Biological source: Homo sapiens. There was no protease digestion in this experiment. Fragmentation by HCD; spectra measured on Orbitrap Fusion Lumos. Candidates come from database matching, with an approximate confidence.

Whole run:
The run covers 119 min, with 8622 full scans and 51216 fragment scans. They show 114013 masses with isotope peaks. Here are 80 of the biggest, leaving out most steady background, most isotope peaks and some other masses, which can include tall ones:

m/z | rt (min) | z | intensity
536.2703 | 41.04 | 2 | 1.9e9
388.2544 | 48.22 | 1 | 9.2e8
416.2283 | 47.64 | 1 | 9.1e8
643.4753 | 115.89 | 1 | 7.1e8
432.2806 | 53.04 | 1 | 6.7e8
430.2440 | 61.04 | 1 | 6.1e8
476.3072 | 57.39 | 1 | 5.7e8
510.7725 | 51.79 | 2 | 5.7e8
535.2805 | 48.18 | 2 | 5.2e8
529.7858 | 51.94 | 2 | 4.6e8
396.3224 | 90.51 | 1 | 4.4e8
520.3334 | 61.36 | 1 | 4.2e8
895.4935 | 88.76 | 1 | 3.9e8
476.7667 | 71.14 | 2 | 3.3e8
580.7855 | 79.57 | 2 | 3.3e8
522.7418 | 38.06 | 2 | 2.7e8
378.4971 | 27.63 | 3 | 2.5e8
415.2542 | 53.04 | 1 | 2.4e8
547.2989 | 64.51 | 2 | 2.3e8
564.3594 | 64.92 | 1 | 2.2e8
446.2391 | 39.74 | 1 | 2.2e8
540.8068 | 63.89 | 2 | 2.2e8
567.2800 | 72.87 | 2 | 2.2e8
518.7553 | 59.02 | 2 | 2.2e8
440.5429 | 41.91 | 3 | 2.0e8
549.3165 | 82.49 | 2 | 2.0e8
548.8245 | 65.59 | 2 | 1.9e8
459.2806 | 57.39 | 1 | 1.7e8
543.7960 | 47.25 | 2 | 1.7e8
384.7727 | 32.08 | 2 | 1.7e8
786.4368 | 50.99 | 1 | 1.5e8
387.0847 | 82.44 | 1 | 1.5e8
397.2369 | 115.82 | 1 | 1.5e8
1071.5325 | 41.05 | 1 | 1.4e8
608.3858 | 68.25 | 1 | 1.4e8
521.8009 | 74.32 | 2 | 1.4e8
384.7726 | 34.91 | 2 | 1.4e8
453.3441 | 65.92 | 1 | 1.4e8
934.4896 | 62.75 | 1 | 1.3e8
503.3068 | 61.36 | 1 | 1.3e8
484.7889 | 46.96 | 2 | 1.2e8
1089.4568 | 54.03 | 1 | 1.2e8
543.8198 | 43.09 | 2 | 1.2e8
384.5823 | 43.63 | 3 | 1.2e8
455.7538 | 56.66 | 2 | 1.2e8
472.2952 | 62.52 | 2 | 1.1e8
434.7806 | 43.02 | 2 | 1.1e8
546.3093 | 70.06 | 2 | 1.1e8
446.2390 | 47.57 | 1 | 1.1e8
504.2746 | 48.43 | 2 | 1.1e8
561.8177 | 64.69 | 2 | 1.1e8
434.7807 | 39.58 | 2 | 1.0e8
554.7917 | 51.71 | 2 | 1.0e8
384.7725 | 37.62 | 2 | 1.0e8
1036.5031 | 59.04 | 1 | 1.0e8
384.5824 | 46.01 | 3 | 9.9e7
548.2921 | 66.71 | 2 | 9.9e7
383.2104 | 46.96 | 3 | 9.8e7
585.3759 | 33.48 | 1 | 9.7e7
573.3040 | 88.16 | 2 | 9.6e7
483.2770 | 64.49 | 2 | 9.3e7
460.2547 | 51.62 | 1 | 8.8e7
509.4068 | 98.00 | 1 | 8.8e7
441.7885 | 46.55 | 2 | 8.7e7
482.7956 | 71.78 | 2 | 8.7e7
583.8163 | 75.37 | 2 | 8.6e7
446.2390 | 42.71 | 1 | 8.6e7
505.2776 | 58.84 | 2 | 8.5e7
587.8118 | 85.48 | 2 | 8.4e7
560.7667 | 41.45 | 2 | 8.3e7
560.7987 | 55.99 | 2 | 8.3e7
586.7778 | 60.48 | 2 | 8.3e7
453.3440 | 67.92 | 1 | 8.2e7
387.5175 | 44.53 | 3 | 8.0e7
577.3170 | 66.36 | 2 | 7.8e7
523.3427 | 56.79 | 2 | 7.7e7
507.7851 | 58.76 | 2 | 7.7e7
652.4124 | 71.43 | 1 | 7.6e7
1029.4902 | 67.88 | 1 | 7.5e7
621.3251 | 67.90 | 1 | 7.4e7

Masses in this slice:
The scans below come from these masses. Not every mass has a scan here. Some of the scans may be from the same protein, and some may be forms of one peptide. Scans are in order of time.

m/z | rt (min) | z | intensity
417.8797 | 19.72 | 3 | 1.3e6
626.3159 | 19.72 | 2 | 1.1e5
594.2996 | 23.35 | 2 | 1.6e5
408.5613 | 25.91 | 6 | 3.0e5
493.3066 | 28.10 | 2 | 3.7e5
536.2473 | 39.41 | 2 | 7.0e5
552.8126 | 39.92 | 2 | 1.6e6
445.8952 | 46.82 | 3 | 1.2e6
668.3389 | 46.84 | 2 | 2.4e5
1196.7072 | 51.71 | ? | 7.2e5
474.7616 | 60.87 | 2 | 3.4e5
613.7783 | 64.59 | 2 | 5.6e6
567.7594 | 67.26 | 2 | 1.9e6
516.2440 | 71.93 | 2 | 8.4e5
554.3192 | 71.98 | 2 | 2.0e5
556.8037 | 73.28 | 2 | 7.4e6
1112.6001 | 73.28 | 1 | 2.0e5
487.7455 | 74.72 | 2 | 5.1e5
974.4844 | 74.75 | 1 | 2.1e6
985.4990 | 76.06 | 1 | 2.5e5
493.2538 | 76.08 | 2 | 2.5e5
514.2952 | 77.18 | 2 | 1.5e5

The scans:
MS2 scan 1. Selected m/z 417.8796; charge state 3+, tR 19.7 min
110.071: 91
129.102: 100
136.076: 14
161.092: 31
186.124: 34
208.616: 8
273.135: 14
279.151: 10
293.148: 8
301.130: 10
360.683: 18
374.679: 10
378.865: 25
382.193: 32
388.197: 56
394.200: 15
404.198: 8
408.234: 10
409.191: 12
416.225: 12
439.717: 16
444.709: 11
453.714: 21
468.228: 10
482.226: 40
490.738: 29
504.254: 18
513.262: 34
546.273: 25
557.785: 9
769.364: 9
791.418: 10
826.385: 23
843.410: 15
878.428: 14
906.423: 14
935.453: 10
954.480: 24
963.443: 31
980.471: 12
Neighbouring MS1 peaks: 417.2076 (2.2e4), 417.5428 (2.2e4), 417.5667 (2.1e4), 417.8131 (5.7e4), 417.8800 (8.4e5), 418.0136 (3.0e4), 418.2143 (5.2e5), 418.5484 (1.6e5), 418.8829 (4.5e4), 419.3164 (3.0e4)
Top hit: HYRQYSAGKAA (0.99)
Ions assigned:
110.071: 91 <imm(H)>
129.102: 100 <?>
136.076: 14 <imm(Y)>
161.092: 31 <y2>
186.124: 34 <?>
208.616: 8 <?>
273.135: 14 <a2>
279.151: 10 <?>
293.148: 8 <b4(2+)>
301.130: 10 <b2>
360.683: 18 <?>
374.679: 10 <b5(2+)>
378.865: 25 <?>
382.193: 32 <?>
388.197: 56 <?>
394.200: 15 <?>
404.198: 8 <?>
408.234: 10 <?>
409.191: 12 <b6-H2O(2+)>
416.225: 12 <?>
439.717: 16 <?>
444.709: 11 <b7-H2O(2+)>
453.714: 21 <b7(2+)>
468.228: 10 <?>
482.226: 40 <b8(2+)>
490.738: 29 <?>
504.254: 18 <?>
513.262: 34 <?>
546.273: 25 <b9(2+)>
557.785: 9 <y10(2+)>
769.364: 9 <?>
791.418: 10 <?>
826.385: 23 <?>
843.410: 15 <?>
878.428: 14 <a7>
906.423: 14 <b7>
935.453: 10 <a8>
954.480: 24 <?>
963.443: 31 <b8>
980.471: 12 <?>

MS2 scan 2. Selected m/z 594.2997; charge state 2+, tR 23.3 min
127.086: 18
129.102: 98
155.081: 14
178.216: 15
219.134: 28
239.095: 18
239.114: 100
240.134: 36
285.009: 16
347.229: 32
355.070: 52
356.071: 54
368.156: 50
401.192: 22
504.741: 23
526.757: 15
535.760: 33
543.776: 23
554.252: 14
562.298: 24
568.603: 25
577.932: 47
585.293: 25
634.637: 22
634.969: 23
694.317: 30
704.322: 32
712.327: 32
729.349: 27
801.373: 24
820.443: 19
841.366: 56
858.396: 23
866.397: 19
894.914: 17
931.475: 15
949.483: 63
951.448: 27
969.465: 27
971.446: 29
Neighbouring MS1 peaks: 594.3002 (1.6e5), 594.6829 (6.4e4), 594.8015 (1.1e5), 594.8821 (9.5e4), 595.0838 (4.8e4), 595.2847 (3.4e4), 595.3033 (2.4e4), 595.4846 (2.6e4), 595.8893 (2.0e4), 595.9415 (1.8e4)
Top hit: THEGSTVEKTV (0.99)
Ions assigned:
127.086: 18 <?>
129.102: 98 <?>
155.081: 14 <?>
178.216: 15 <?>
219.134: 28 <y2>
239.095: 18 <?>
239.114: 100 <b2>
240.134: 36 <?>
285.009: 16 <?>
347.229: 32 <y3>
355.070: 52 <?>
356.071: 54 <?>
368.156: 50 <b3>
401.192: 22 <?>
504.741: 23 <?>
526.757: 15 <b10-H2O(2+)>
535.760: 33 <b10(2+)>
543.776: 23 <y10(2+)>
554.252: 14 <?>
562.298: 24 <?>
568.603: 25 <?>
577.932: 47 <?>
585.293: 25 <prec-H2O(2+)>
634.637: 22 <?>
634.969: 23 <?>
694.317: 30 <b7-H2O>
704.322: 32 <?>
712.327: 32 <b7>
729.349: 27 <?>
801.373: 24 <?>
820.443: 19 <y8>
841.366: 56 <b8>
858.396: 23 <?>
866.397: 19 <?>
894.914: 17 <?>
931.475: 15 <y9-H2O>
949.483: 63 <y9>
951.448: 27 <b9-H2O>
969.465: 27 <b9>
971.446: 29 <?>

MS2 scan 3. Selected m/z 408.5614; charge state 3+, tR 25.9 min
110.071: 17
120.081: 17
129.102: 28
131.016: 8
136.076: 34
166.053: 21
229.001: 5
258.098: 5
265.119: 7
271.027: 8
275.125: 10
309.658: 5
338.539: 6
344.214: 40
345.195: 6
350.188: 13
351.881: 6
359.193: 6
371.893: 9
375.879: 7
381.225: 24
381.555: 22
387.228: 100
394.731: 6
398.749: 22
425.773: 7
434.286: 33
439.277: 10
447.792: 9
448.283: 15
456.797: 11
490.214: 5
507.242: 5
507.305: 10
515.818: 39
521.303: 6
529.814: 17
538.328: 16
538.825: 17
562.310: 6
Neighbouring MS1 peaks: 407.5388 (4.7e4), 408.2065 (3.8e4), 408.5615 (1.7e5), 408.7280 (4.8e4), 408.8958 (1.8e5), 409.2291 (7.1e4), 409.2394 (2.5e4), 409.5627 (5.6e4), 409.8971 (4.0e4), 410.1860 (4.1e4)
Top hit: unknown

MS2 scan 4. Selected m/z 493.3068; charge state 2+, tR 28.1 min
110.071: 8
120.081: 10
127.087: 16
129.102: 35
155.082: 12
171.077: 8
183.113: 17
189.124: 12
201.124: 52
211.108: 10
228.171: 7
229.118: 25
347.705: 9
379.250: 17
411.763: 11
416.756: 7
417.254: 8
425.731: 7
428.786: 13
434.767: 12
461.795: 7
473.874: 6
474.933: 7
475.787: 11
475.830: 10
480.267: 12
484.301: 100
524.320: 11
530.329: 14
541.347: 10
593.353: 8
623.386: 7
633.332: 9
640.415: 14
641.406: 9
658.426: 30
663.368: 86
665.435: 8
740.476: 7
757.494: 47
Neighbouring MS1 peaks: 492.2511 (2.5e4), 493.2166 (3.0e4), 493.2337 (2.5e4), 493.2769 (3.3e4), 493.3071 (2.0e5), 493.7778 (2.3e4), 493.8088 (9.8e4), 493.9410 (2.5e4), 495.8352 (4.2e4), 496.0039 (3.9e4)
Top hit: EVVKKVNAV (0.99)
Ions assigned:
110.071: 8 <?>
120.081: 10 <?>
127.087: 16 <?>
129.102: 35 <?>
155.082: 12 <?>
171.077: 8 <?>
183.113: 17 <?>
189.124: 12 <y2>
201.124: 52 <a2>
211.108: 10 <b2-H2O>
228.171: 7 <internal VK>
229.118: 25 <b2>
347.705: 9 <?>
379.250: 17 <y7(2+)>
411.763: 11 <?>
416.756: 7 <?>
417.254: 8 <?>
425.731: 7 <?>
428.786: 13 <y8(2+)>
434.767: 12 <b8(2+)>
461.795: 7 <?>
473.874: 6 <?>
474.933: 7 <?>
475.787: 11 <?>
475.830: 10 <?>
480.267: 12 <?>
484.301: 100 <prec-H2O(2+)>
524.320: 11 <?>
530.329: 14 <y5>
541.347: 10 <?>
593.353: 8 <?>
623.386: 7 <?>
633.332: 9 <?>
640.415: 14 <?>
641.406: 9 <?>
658.426: 30 <y6>
663.368: 86 <?>
665.435: 8 <b6-H2O>
740.476: 7 <?>
757.494: 47 <y7>

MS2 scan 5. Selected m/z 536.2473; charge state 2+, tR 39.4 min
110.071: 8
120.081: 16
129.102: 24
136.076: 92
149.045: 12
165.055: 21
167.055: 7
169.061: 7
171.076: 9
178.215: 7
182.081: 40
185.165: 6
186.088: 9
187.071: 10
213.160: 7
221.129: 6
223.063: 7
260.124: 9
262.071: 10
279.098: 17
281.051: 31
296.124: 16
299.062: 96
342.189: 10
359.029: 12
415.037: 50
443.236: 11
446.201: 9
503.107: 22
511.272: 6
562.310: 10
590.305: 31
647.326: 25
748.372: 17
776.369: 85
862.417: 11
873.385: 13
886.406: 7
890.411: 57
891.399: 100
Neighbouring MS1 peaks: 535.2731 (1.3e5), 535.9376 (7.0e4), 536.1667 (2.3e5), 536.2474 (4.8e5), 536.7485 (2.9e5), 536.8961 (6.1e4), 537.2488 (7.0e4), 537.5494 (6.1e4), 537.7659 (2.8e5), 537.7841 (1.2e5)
Top hit: GQRTFGENY (0.99)
Ions assigned:
110.071: 8 <?>
120.081: 16 <imm(F)>
129.102: 24 <?>
136.076: 92 <imm(Y)>
149.045: 12 <?>
165.055: 21 <?>
167.055: 7 <?>
169.061: 7 <b2-NH3>
171.076: 9 <?>
178.215: 7 <?>
182.081: 40 <y1>
185.165: 6 <?>
186.088: 9 <b2>
187.071: 10 <internal GE>
213.160: 7 <?>
221.129: 6 <?>
223.063: 7 <?>
260.124: 9 <?>
262.071: 10 <?>
279.098: 17 <y2-NH3>
281.051: 31 <?>
296.124: 16 <y2>
299.062: 96 <?>
342.189: 10 <b3>
359.029: 12 <?>
415.037: 50 <?>
443.236: 11 <b4>
446.201: 9 <?>
503.107: 22 <?>
511.272: 6 <?>
562.310: 10 <a5>
590.305: 31 <b5>
647.326: 25 <b6>
748.372: 17 <a7>
776.369: 85 <b7>
862.417: 11 <a8>
873.385: 13 <b8-NH3>
886.406: 7 <y7>
890.411: 57 <b8>
891.399: 100 <?>

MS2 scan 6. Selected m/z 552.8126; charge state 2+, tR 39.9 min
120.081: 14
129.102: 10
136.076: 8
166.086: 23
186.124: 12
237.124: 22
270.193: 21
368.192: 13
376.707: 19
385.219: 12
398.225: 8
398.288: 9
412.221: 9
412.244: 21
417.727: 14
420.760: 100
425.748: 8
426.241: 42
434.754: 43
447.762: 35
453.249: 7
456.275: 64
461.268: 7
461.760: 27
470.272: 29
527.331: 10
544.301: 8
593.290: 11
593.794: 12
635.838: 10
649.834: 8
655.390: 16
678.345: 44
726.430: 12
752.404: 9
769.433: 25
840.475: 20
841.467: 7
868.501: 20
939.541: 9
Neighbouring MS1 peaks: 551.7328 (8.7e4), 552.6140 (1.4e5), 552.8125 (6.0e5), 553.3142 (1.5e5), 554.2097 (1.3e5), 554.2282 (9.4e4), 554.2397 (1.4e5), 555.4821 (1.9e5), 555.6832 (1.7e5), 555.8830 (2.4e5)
Top hit: RLKEQNVAF (0.99)
Ions assigned:
120.081: 14 <imm(F)>
129.102: 10 <?>
136.076: 8 <?>
166.086: 23 <y1>
186.124: 12 <?>
237.124: 22 <y2>
270.193: 21 <b2>
368.192: 13 <?>
376.707: 19 <b6-NH3(2+)>
385.219: 12 <b6(2+)>
398.225: 8 <?>
398.288: 9 <b3>
412.221: 9 <?>
412.244: 21 <?>
417.727: 14 <?>
420.760: 100 <?>
425.748: 8 <b7-H2O(2+)>
426.241: 42 <b7-NH3(2+)>
434.754: 43 <b7(2+)>
447.762: 35 <?>
453.249: 7 <?>
456.275: 64 <?>
461.268: 7 <b8-H2O(2+)>
461.760: 27 <b8-NH3(2+)>
470.272: 29 <b8(2+)>
527.331: 10 <b4>
544.301: 8 <prec-NH3(2+)>
593.290: 11 <?>
593.794: 12 <?>
635.838: 10 <?>
649.834: 8 <?>
655.390: 16 <b5>
678.345: 44 <?>
726.430: 12 <?>
752.404: 9 <b6-NH3>
769.433: 25 <b6>
840.475: 20 <?>
841.467: 7 <?>
868.501: 20 <b7>
939.541: 9 <b8>

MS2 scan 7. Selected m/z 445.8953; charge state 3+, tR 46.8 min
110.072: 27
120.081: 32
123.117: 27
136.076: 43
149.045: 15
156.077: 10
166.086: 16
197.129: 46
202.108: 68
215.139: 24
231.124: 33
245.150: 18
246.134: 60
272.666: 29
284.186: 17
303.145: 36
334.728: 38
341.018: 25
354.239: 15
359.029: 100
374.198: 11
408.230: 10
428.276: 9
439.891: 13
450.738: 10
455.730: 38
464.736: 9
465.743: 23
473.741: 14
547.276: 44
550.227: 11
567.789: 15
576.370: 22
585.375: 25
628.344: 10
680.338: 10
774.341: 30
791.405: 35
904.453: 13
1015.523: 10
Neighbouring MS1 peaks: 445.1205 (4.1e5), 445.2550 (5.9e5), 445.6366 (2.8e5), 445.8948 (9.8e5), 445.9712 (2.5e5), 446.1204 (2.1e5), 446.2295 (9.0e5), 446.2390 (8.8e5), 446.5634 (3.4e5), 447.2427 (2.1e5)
Top hit: ELYDRDLKHF (0.99)
Ions assigned:
110.072: 27 <imm(H)>
120.081: 32 <imm(F)>
123.117: 27 <?>
136.076: 43 <imm(Y)>
149.045: 15 <?>
156.077: 10 <?>
166.086: 16 <y1>
197.129: 46 <?>
202.108: 68 <?>
215.139: 24 <a2>
231.124: 33 <?>
245.150: 18 <?>
246.134: 60 <?>
272.666: 29 <y4(2+)>
284.186: 17 <?>
303.145: 36 <y2>
334.728: 38 <?>
341.018: 25 <?>
354.239: 15 <?>
359.029: 100 <?>
374.198: 11 <?>
408.230: 10 <y6(2+)>
428.276: 9 <?>
439.891: 13 <prec-H2O(3+)>
450.738: 10 <?>
455.730: 38 <?>
464.736: 9 <?>
465.743: 23 <y7(2+)>
473.741: 14 <?>
547.276: 44 <y8(2+)>
550.227: 11 <internal YDRD>
567.789: 15 <?>
576.370: 22 <?>
585.375: 25 <?>
628.344: 10 <?>
680.338: 10 <?>
774.341: 30 <b6-H2O>
791.405: 35 <?>
904.453: 13 <?>
1015.523: 10 <b8-H2O>

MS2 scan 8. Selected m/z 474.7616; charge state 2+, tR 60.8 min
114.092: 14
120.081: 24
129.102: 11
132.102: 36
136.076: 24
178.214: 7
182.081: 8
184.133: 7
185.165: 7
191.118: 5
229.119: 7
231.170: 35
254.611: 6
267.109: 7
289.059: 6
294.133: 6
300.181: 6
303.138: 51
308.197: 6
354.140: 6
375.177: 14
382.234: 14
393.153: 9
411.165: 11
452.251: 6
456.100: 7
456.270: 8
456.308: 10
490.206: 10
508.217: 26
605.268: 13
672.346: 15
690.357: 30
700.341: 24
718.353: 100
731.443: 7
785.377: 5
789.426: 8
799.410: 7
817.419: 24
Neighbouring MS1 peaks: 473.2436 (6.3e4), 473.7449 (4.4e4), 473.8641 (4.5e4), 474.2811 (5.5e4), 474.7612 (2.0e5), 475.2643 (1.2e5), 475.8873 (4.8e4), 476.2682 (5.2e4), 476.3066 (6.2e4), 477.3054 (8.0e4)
Top hit: EHSGPPIVI (0.99)
Ions assigned:
114.092: 14 <y1-H2O>
120.081: 24 <?>
129.102: 11 <?>
132.102: 36 <y1>
136.076: 24 <?>
178.214: 7 <?>
182.081: 8 <?>
184.133: 7 <?>
185.165: 7 <?>
191.118: 5 <?>
229.119: 7 <?>
231.170: 35 <y2>
254.611: 6 <b5(2+)>
267.109: 7 <b2>
289.059: 6 <?>
294.133: 6 <b6-H2O(2+)>
300.181: 6 <?>
303.138: 51 <b6(2+)>
308.197: 6 <internal PPI>
354.140: 6 <b3>
375.177: 14 <?>
382.234: 14 <?>
393.153: 9 <b4-H2O>
411.165: 11 <b4>
452.251: 6 <?>
456.100: 7 <?>
456.270: 8 <?>
456.308: 10 <?>
490.206: 10 <b5-H2O>
508.217: 26 <b5>
605.268: 13 <b6>
672.346: 15 <?>
690.357: 30 <a7>
700.341: 24 <b7-H2O>
718.353: 100 <b7>
731.443: 7 <?>
785.377: 5 <?>
789.426: 8 <a8>
799.410: 7 <b8-H2O>
817.419: 24 <b8>

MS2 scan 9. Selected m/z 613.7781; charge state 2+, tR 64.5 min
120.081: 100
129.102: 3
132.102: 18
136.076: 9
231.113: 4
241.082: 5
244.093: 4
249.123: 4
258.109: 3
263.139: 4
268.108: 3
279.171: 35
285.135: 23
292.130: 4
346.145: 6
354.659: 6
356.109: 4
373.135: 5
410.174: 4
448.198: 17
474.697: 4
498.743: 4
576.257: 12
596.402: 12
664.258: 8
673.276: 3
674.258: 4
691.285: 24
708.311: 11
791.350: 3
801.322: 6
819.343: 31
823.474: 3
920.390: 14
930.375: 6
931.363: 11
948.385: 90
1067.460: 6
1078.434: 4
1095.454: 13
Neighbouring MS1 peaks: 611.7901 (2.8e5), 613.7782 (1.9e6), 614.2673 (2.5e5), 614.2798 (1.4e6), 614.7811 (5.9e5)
Top hit: FHYQDQEFL (0.99)
Ions assigned:
120.081: 100 <imm(F)>
129.102: 3 <?>
132.102: 18 <y1>
136.076: 9 <imm(Y)>
231.113: 4 <?>
241.082: 5 <?>
244.093: 4 <internal QD>
249.123: 4 <?>
258.109: 3 <internal QE>
263.139: 4 <?>
268.108: 3 <?>
279.171: 35 <y2>
285.135: 23 <b2>
292.130: 4 <internal YQ>
346.145: 6 <b5(2+)>
354.659: 6 <?>
356.109: 4 <?>
373.135: 5 <internal DQE>
410.174: 4 <b6(2+)>
448.198: 17 <b3>
474.697: 4 <b7(2+)>
498.743: 4 <?>
576.257: 12 <b4>
596.402: 12 <?>
664.258: 8 <?>
673.276: 3 <b5-H2O>
674.258: 4 <b5-NH3>
691.285: 24 <b5>
708.311: 11 <?>
791.350: 3 <a6>
801.322: 6 <?>
819.343: 31 <b6>
823.474: 3 <?>
920.390: 14 <a7>
930.375: 6 <b7-H2O>
931.363: 11 <b7-NH3>
948.385: 90 <b7>
1067.460: 6 <a8>
1078.434: 4 <b8-NH3>
1095.454: 13 <b8>

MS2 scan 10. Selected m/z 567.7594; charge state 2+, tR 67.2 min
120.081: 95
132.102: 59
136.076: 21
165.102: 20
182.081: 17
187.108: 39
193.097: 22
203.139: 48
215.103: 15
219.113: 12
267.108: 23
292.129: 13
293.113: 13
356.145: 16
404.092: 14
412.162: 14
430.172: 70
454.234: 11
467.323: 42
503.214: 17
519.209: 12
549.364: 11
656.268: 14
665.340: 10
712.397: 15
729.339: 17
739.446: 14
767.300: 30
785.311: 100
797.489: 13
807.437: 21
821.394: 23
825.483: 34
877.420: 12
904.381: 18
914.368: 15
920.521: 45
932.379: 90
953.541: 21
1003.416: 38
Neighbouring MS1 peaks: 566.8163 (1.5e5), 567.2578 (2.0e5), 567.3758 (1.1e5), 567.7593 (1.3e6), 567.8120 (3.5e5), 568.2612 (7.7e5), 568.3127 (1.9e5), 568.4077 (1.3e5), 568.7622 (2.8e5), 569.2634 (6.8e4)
Top hit: EHYPEEFAL (0.99)
Ions assigned:
120.081: 95 <imm(F)>
132.102: 59 <y1>
136.076: 21 <imm(Y)>
165.102: 20 <?>
182.081: 17 <?>
187.108: 39 <?>
193.097: 22 <?>
203.139: 48 <y2>
215.103: 15 <?>
219.113: 12 <internal FA>
267.108: 23 <b2>
292.129: 13 <?>
293.113: 13 <?>
356.145: 16 <internal PEE>
404.092: 14 <?>
412.162: 14 <b3-H2O>
430.172: 70 <b3>
454.234: 11 <?>
467.323: 42 <?>
503.214: 17 <internal PEEF>
519.209: 12 <internal YPEE>
549.364: 11 <?>
656.268: 14 <b5>
665.340: 10 <?>
712.397: 15 <?>
729.339: 17 <?>
739.446: 14 <?>
767.300: 30 <b6-H2O>
785.311: 100 <b6>
797.489: 13 <?>
807.437: 21 <?>
821.394: 23 <?>
825.483: 34 <?>
877.420: 12 <?>
904.381: 18 <a7>
914.368: 15 <b7-H2O>
920.521: 45 <?>
932.379: 90 <b7>
953.541: 21 <?>
1003.416: 38 <b8>

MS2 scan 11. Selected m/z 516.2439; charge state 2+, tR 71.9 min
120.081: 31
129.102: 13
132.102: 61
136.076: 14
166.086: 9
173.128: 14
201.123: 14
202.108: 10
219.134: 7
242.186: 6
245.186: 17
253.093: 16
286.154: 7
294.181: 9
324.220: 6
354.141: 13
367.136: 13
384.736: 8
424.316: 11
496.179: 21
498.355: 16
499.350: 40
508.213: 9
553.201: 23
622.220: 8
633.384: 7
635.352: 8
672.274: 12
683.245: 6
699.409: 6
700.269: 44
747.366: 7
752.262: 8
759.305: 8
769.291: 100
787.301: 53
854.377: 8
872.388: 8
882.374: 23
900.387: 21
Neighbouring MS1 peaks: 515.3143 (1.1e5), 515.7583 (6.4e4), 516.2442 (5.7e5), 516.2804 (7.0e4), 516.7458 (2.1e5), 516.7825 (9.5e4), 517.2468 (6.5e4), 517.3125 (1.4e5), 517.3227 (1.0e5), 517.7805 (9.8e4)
Top hit: DHNEGFSLI (0.99)
Ions assigned:
120.081: 31 <imm(F)>
129.102: 13 <?>
132.102: 61 <y1>
136.076: 14 <?>
166.086: 9 <?>
173.128: 14 <internal SL-CO>
201.123: 14 <internal SL>
202.108: 10 <?>
219.134: 7 <?>
242.186: 6 <?>
245.186: 17 <y2>
253.093: 16 <b2>
286.154: 7 <?>
294.181: 9 <?>
324.220: 6 <?>
354.141: 13 <?>
367.136: 13 <b3>
384.736: 8 <?>
424.316: 11 <?>
496.179: 21 <b4>
498.355: 16 <?>
499.350: 40 <?>
508.213: 9 <?>
553.201: 23 <b5>
622.220: 8 <?>
633.384: 7 <?>
635.352: 8 <?>
672.274: 12 <a6>
683.245: 6 <b6-NH3>
699.409: 6 <?>
700.269: 44 <b6>
747.366: 7 <?>
752.262: 8 <?>
759.305: 8 <a7>
769.291: 100 <b7-H2O>
787.301: 53 <b7>
854.377: 8 <?>
872.388: 8 <a8>
882.374: 23 <b8-H2O>
900.387: 21 <b8>

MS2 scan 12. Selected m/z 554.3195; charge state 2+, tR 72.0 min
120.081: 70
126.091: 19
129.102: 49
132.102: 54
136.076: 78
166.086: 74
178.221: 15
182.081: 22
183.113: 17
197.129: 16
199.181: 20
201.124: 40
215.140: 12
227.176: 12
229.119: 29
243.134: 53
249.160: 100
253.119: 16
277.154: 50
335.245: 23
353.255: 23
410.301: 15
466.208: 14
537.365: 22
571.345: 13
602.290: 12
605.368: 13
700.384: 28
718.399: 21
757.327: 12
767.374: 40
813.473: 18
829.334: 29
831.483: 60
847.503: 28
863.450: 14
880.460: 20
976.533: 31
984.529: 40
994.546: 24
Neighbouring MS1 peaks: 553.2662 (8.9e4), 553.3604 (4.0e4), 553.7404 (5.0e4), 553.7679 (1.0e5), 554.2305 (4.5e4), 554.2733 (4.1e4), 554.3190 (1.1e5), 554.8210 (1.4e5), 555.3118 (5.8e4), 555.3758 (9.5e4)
Top hit: LYLKSIEEL (0.99)
Ions assigned:
120.081: 70 <?>
126.091: 19 <?>
129.102: 49 <?>
132.102: 54 <y1>
136.076: 78 <imm(Y)>
166.086: 74 <?>
178.221: 15 <?>
182.081: 22 <?>
183.113: 17 <internal SI-H2O>
197.129: 16 <?>
199.181: 20 <?>
201.124: 40 <internal SI>
215.140: 12 <?>
227.176: 12 <?>
229.119: 29 <?>
243.134: 53 <y2-H2O>
249.160: 100 <a2>
253.119: 16 <?>
277.154: 50 <b2>
335.245: 23 <?>
353.255: 23 <?>
410.301: 15 <?>
466.208: 14 <?>
537.365: 22 <?>
571.345: 13 <?>
602.290: 12 <?>
605.368: 13 <b5>
700.384: 28 <y6-H2O>
718.399: 21 <y6>
757.327: 12 <?>
767.374: 40 <?>
813.473: 18 <y7-H2O>
829.334: 29 <?>
831.483: 60 <y7>
847.503: 28 <?>
863.450: 14 <?>
880.460: 20 <?>
976.533: 31 <b8>
984.529: 40 <?>
994.546: 24 <y8>

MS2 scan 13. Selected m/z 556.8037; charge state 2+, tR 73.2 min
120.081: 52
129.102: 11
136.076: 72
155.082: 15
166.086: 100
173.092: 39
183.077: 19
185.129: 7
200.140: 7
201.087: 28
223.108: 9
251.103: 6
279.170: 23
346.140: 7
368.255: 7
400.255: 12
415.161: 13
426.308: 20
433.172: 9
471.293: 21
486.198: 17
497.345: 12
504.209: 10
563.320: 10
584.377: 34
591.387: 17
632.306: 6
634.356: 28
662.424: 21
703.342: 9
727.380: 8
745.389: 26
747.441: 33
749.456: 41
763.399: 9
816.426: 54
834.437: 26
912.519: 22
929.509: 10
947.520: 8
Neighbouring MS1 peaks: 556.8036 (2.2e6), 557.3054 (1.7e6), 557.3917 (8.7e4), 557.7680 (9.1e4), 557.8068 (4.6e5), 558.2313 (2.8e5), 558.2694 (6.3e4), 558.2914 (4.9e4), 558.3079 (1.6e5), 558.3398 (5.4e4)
Top hit: EAYSAKIALF (0.99)
Ions assigned:
120.081: 52 <imm(F)>
129.102: 11 <?>
136.076: 72 <imm(Y)>
155.082: 15 <?>
166.086: 100 <y1>
173.092: 39 <a2>
183.077: 19 <b2-H2O>
185.129: 7 <internal IA>
200.140: 7 <internal AK>
201.087: 28 <b2>
223.108: 9 <internal YS-CO>
251.103: 6 <internal YS>
279.170: 23 <y2>
346.140: 7 <b3-H2O>
368.255: 7 <?>
400.255: 12 <internal SAKI>
415.161: 13 <?>
426.308: 20 <internal KIAL>
433.172: 9 <b4-H2O>
471.293: 21 <?>
486.198: 17 <?>
497.345: 12 <?>
504.209: 10 <b5-H2O>
563.320: 10 <?>
584.377: 34 <?>
591.387: 17 <y5>
632.306: 6 <b6-H2O>
634.356: 28 <?>
662.424: 21 <y6>
703.342: 9 <?>
727.380: 8 <?>
745.389: 26 <b7-H2O>
747.441: 33 <?>
749.456: 41 <y7>
763.399: 9 <b7>
816.426: 54 <b8-H2O>
834.437: 26 <b8>
912.519: 22 <y8>
929.509: 10 <b9-H2O>
947.520: 8 <b9>

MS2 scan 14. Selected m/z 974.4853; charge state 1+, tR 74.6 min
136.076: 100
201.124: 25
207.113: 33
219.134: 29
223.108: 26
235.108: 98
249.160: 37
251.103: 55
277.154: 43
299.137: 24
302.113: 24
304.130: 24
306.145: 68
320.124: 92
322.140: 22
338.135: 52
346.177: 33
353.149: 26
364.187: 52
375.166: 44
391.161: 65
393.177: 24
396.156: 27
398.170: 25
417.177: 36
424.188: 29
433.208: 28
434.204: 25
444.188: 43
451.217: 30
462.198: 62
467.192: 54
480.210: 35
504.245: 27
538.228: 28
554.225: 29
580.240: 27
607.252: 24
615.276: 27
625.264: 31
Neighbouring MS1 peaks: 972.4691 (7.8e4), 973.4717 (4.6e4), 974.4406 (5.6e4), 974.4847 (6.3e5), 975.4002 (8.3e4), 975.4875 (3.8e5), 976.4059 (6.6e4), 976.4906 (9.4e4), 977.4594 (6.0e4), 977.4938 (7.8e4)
Top hit: YAASSYLSL (0.99)
Ions assigned:
136.076: 100 <imm(Y)>
201.124: 25 <y2-H2O>
207.113: 33 <a2>
219.134: 29 <y2>
223.108: 26 <?>
235.108: 98 <b2>
249.160: 37 <?>
251.103: 55 <?>
277.154: 43 <?>
299.137: 24 <?>
302.113: 24 <?>
304.130: 24 <?>
306.145: 68 <b3>
320.124: 92 <internal SSY-H2O>
322.140: 22 <?>
338.135: 52 <internal SSY>
346.177: 33 <internal SYL-H2O>
353.149: 26 <?>
364.187: 52 <internal SYL>
375.166: 44 <b4-H2O>
391.161: 65 <?>
393.177: 24 <b4>
396.156: 27 <?>
398.170: 25 <?>
417.177: 36 <?>
424.188: 29 <?>
433.208: 28 <?>
434.204: 25 <?>
444.188: 43 <?>
451.217: 30 <internal SSYL>
462.198: 62 <b5-H2O>
467.192: 54 <?>
480.210: 35 <b5>
504.245: 27 <?>
538.228: 28 <?>
554.225: 29 <?>
580.240: 27 <?>
607.252: 24 <?>
615.276: 27 <?>
625.264: 31 <b6-H2O>

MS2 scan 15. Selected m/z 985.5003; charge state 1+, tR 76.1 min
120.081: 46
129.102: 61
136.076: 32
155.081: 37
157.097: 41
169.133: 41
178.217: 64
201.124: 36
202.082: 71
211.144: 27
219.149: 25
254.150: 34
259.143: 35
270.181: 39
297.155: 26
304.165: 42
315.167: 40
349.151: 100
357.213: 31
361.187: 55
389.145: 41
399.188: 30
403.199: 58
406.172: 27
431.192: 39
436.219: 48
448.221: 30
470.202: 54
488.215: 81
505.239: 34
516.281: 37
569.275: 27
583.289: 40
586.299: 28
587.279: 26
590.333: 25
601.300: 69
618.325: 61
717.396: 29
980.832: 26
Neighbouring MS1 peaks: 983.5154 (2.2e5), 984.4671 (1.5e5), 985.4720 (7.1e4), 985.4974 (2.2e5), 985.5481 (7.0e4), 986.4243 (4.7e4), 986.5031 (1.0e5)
Top hit: GVISNFVSY (0.98)
Ions assigned:
120.081: 46 <imm(F)>
129.102: 61 <a2>
136.076: 32 <imm(Y)>
155.081: 37 <?>
157.097: 41 <b2>
169.133: 41 <?>
178.217: 64 <?>
201.124: 36 <?>
202.082: 71 <?>
211.144: 27 <?>
219.149: 25 <?>
254.150: 34 <?>
259.143: 35 <?>
270.181: 39 <b3>
297.155: 26 <internal ISN-H2O>
304.165: 42 <?>
315.167: 40 <internal ISN>
349.151: 100 <internal SNF>
357.213: 31 <b4>
361.187: 55 <internal NFV>
389.145: 41 <?>
399.188: 30 <?>
403.199: 58 <?>
406.172: 27 <?>
431.192: 39 <?>
436.219: 48 <?>
448.221: 30 <internal SNFV>
470.202: 54 <?>
488.215: 81 <?>
505.239: 34 <?>
516.281: 37 <?>
569.275: 27 <?>
583.289: 40 <?>
586.299: 28 <?>
587.279: 26 <?>
590.333: 25 <a6>
601.300: 69 <b6-NH3>
618.325: 61 <b6>
717.396: 29 <b7>
980.832: 26 <?>

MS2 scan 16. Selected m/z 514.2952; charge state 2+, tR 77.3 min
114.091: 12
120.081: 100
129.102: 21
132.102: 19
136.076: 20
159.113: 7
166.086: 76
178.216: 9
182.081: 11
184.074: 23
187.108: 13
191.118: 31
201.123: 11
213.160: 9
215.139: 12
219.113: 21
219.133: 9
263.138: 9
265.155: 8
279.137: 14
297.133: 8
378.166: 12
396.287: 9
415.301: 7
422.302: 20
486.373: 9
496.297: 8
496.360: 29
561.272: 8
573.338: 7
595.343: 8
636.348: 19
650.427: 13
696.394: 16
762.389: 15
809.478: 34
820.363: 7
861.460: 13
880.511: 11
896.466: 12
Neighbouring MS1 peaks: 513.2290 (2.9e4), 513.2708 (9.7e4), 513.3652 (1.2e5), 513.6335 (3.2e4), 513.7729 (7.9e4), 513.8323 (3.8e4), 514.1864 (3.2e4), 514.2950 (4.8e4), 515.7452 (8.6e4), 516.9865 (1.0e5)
Top hit: FALTKTFSL (0.99)
Ions assigned:
114.091: 12 <y1-H2O>
120.081: 100 <imm(F)>
129.102: 21 <?>
132.102: 19 <y1>
136.076: 20 <?>
159.113: 7 <?>
166.086: 76 <?>
178.216: 9 <?>
182.081: 11 <?>
184.074: 23 <?>
187.108: 13 <?>
191.118: 31 <a2>
201.123: 11 <y2-H2O>
213.160: 9 <?>
215.139: 12 <?>
219.113: 21 <b2>
219.133: 9 <y2>
263.138: 9 <?>
265.155: 8 <?>
279.137: 14 <?>
297.133: 8 <?>
378.166: 12 <?>
396.287: 9 <?>
415.301: 7 <?>
422.302: 20 <?>
486.373: 9 <?>
496.297: 8 <?>
496.360: 29 <?>
561.272: 8 <?>
573.338: 7 <?>
595.343: 8 <y5>
636.348: 19 <?>
650.427: 13 <?>
696.394: 16 <y6>
762.389: 15 <?>
809.478: 34 <y7>
820.363: 7 <?>
861.460: 13 <?>
880.511: 11 <y8>
896.466: 12 <?>

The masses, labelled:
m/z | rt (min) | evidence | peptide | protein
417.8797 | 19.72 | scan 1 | HYRQYSAGKAA | CPS1
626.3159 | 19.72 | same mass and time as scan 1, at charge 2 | HYRQYSAGKAA | CPS1
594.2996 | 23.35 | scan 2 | THEGSTVEKTV | Immunoglobulin lambda-1 light chain (P0DOX8) (or a close relative)
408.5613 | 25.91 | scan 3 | not assigned | -
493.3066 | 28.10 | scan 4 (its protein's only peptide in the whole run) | EVVKKVNAV | HSD17B4 (rests on one peptide)
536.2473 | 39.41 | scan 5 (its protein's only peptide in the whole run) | GQRTFGENY | PLPBP (rests on one peptide)
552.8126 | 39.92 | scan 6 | RLKEQNVAF | DPYD
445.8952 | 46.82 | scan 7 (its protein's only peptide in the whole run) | ELYDRDLKHF | UTP15 (rests on one peptide)
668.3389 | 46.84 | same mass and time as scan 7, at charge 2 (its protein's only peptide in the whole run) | ELYDRDLKHF | UTP15 (rests on one peptide)
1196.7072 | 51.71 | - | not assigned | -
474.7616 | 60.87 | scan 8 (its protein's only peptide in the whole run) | EHSGPPIVI | C15orf39 (rests on one peptide)
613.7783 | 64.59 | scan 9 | FHYQDQEFL | CYP2B6
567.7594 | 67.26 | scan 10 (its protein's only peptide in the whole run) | EHYPEEFAL | PFKFB1 (rests on one peptide)
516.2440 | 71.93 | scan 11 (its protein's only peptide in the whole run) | DHNEGFSLI | HERC4 (rests on one peptide)
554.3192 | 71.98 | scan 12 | LYLKSIEEL | DPYD
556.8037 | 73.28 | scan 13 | EAYSAKIALF | DPYD
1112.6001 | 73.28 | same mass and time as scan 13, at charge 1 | EAYSAKIALF | DPYD
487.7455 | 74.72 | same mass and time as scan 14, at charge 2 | YAASSYLSL | Immunoglobulin lambda-1 light chain (P0DOX8) (or a close relative)
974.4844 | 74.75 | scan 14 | YAASSYLSL | Immunoglobulin lambda-1 light chain (P0DOX8) (or a close relative)
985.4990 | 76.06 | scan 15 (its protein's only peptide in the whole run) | GVISNFVSY | PARL (rests on one peptide)
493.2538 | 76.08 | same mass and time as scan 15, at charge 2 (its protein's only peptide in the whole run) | GVISNFVSY | PARL (rests on one peptide)
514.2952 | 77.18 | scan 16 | FALTKTFSL | DPYD

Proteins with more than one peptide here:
- Scans 2 and 14: 2 peptides of Immunoglobulin lambda-1 light chain (P0DOX8). These scans cover residues 176-184 and 200-210 of its 216 residues. Each could also come from a close relative.
- Scans 6, 12, 13 and 16: 4 peptides of Dihydropyrimidine dehydrogenase [NADP(+)] (DPYD, Q12882). These scans cover residues 184-193, 570-578, 838-846 and 896-904 of its 1025 residues.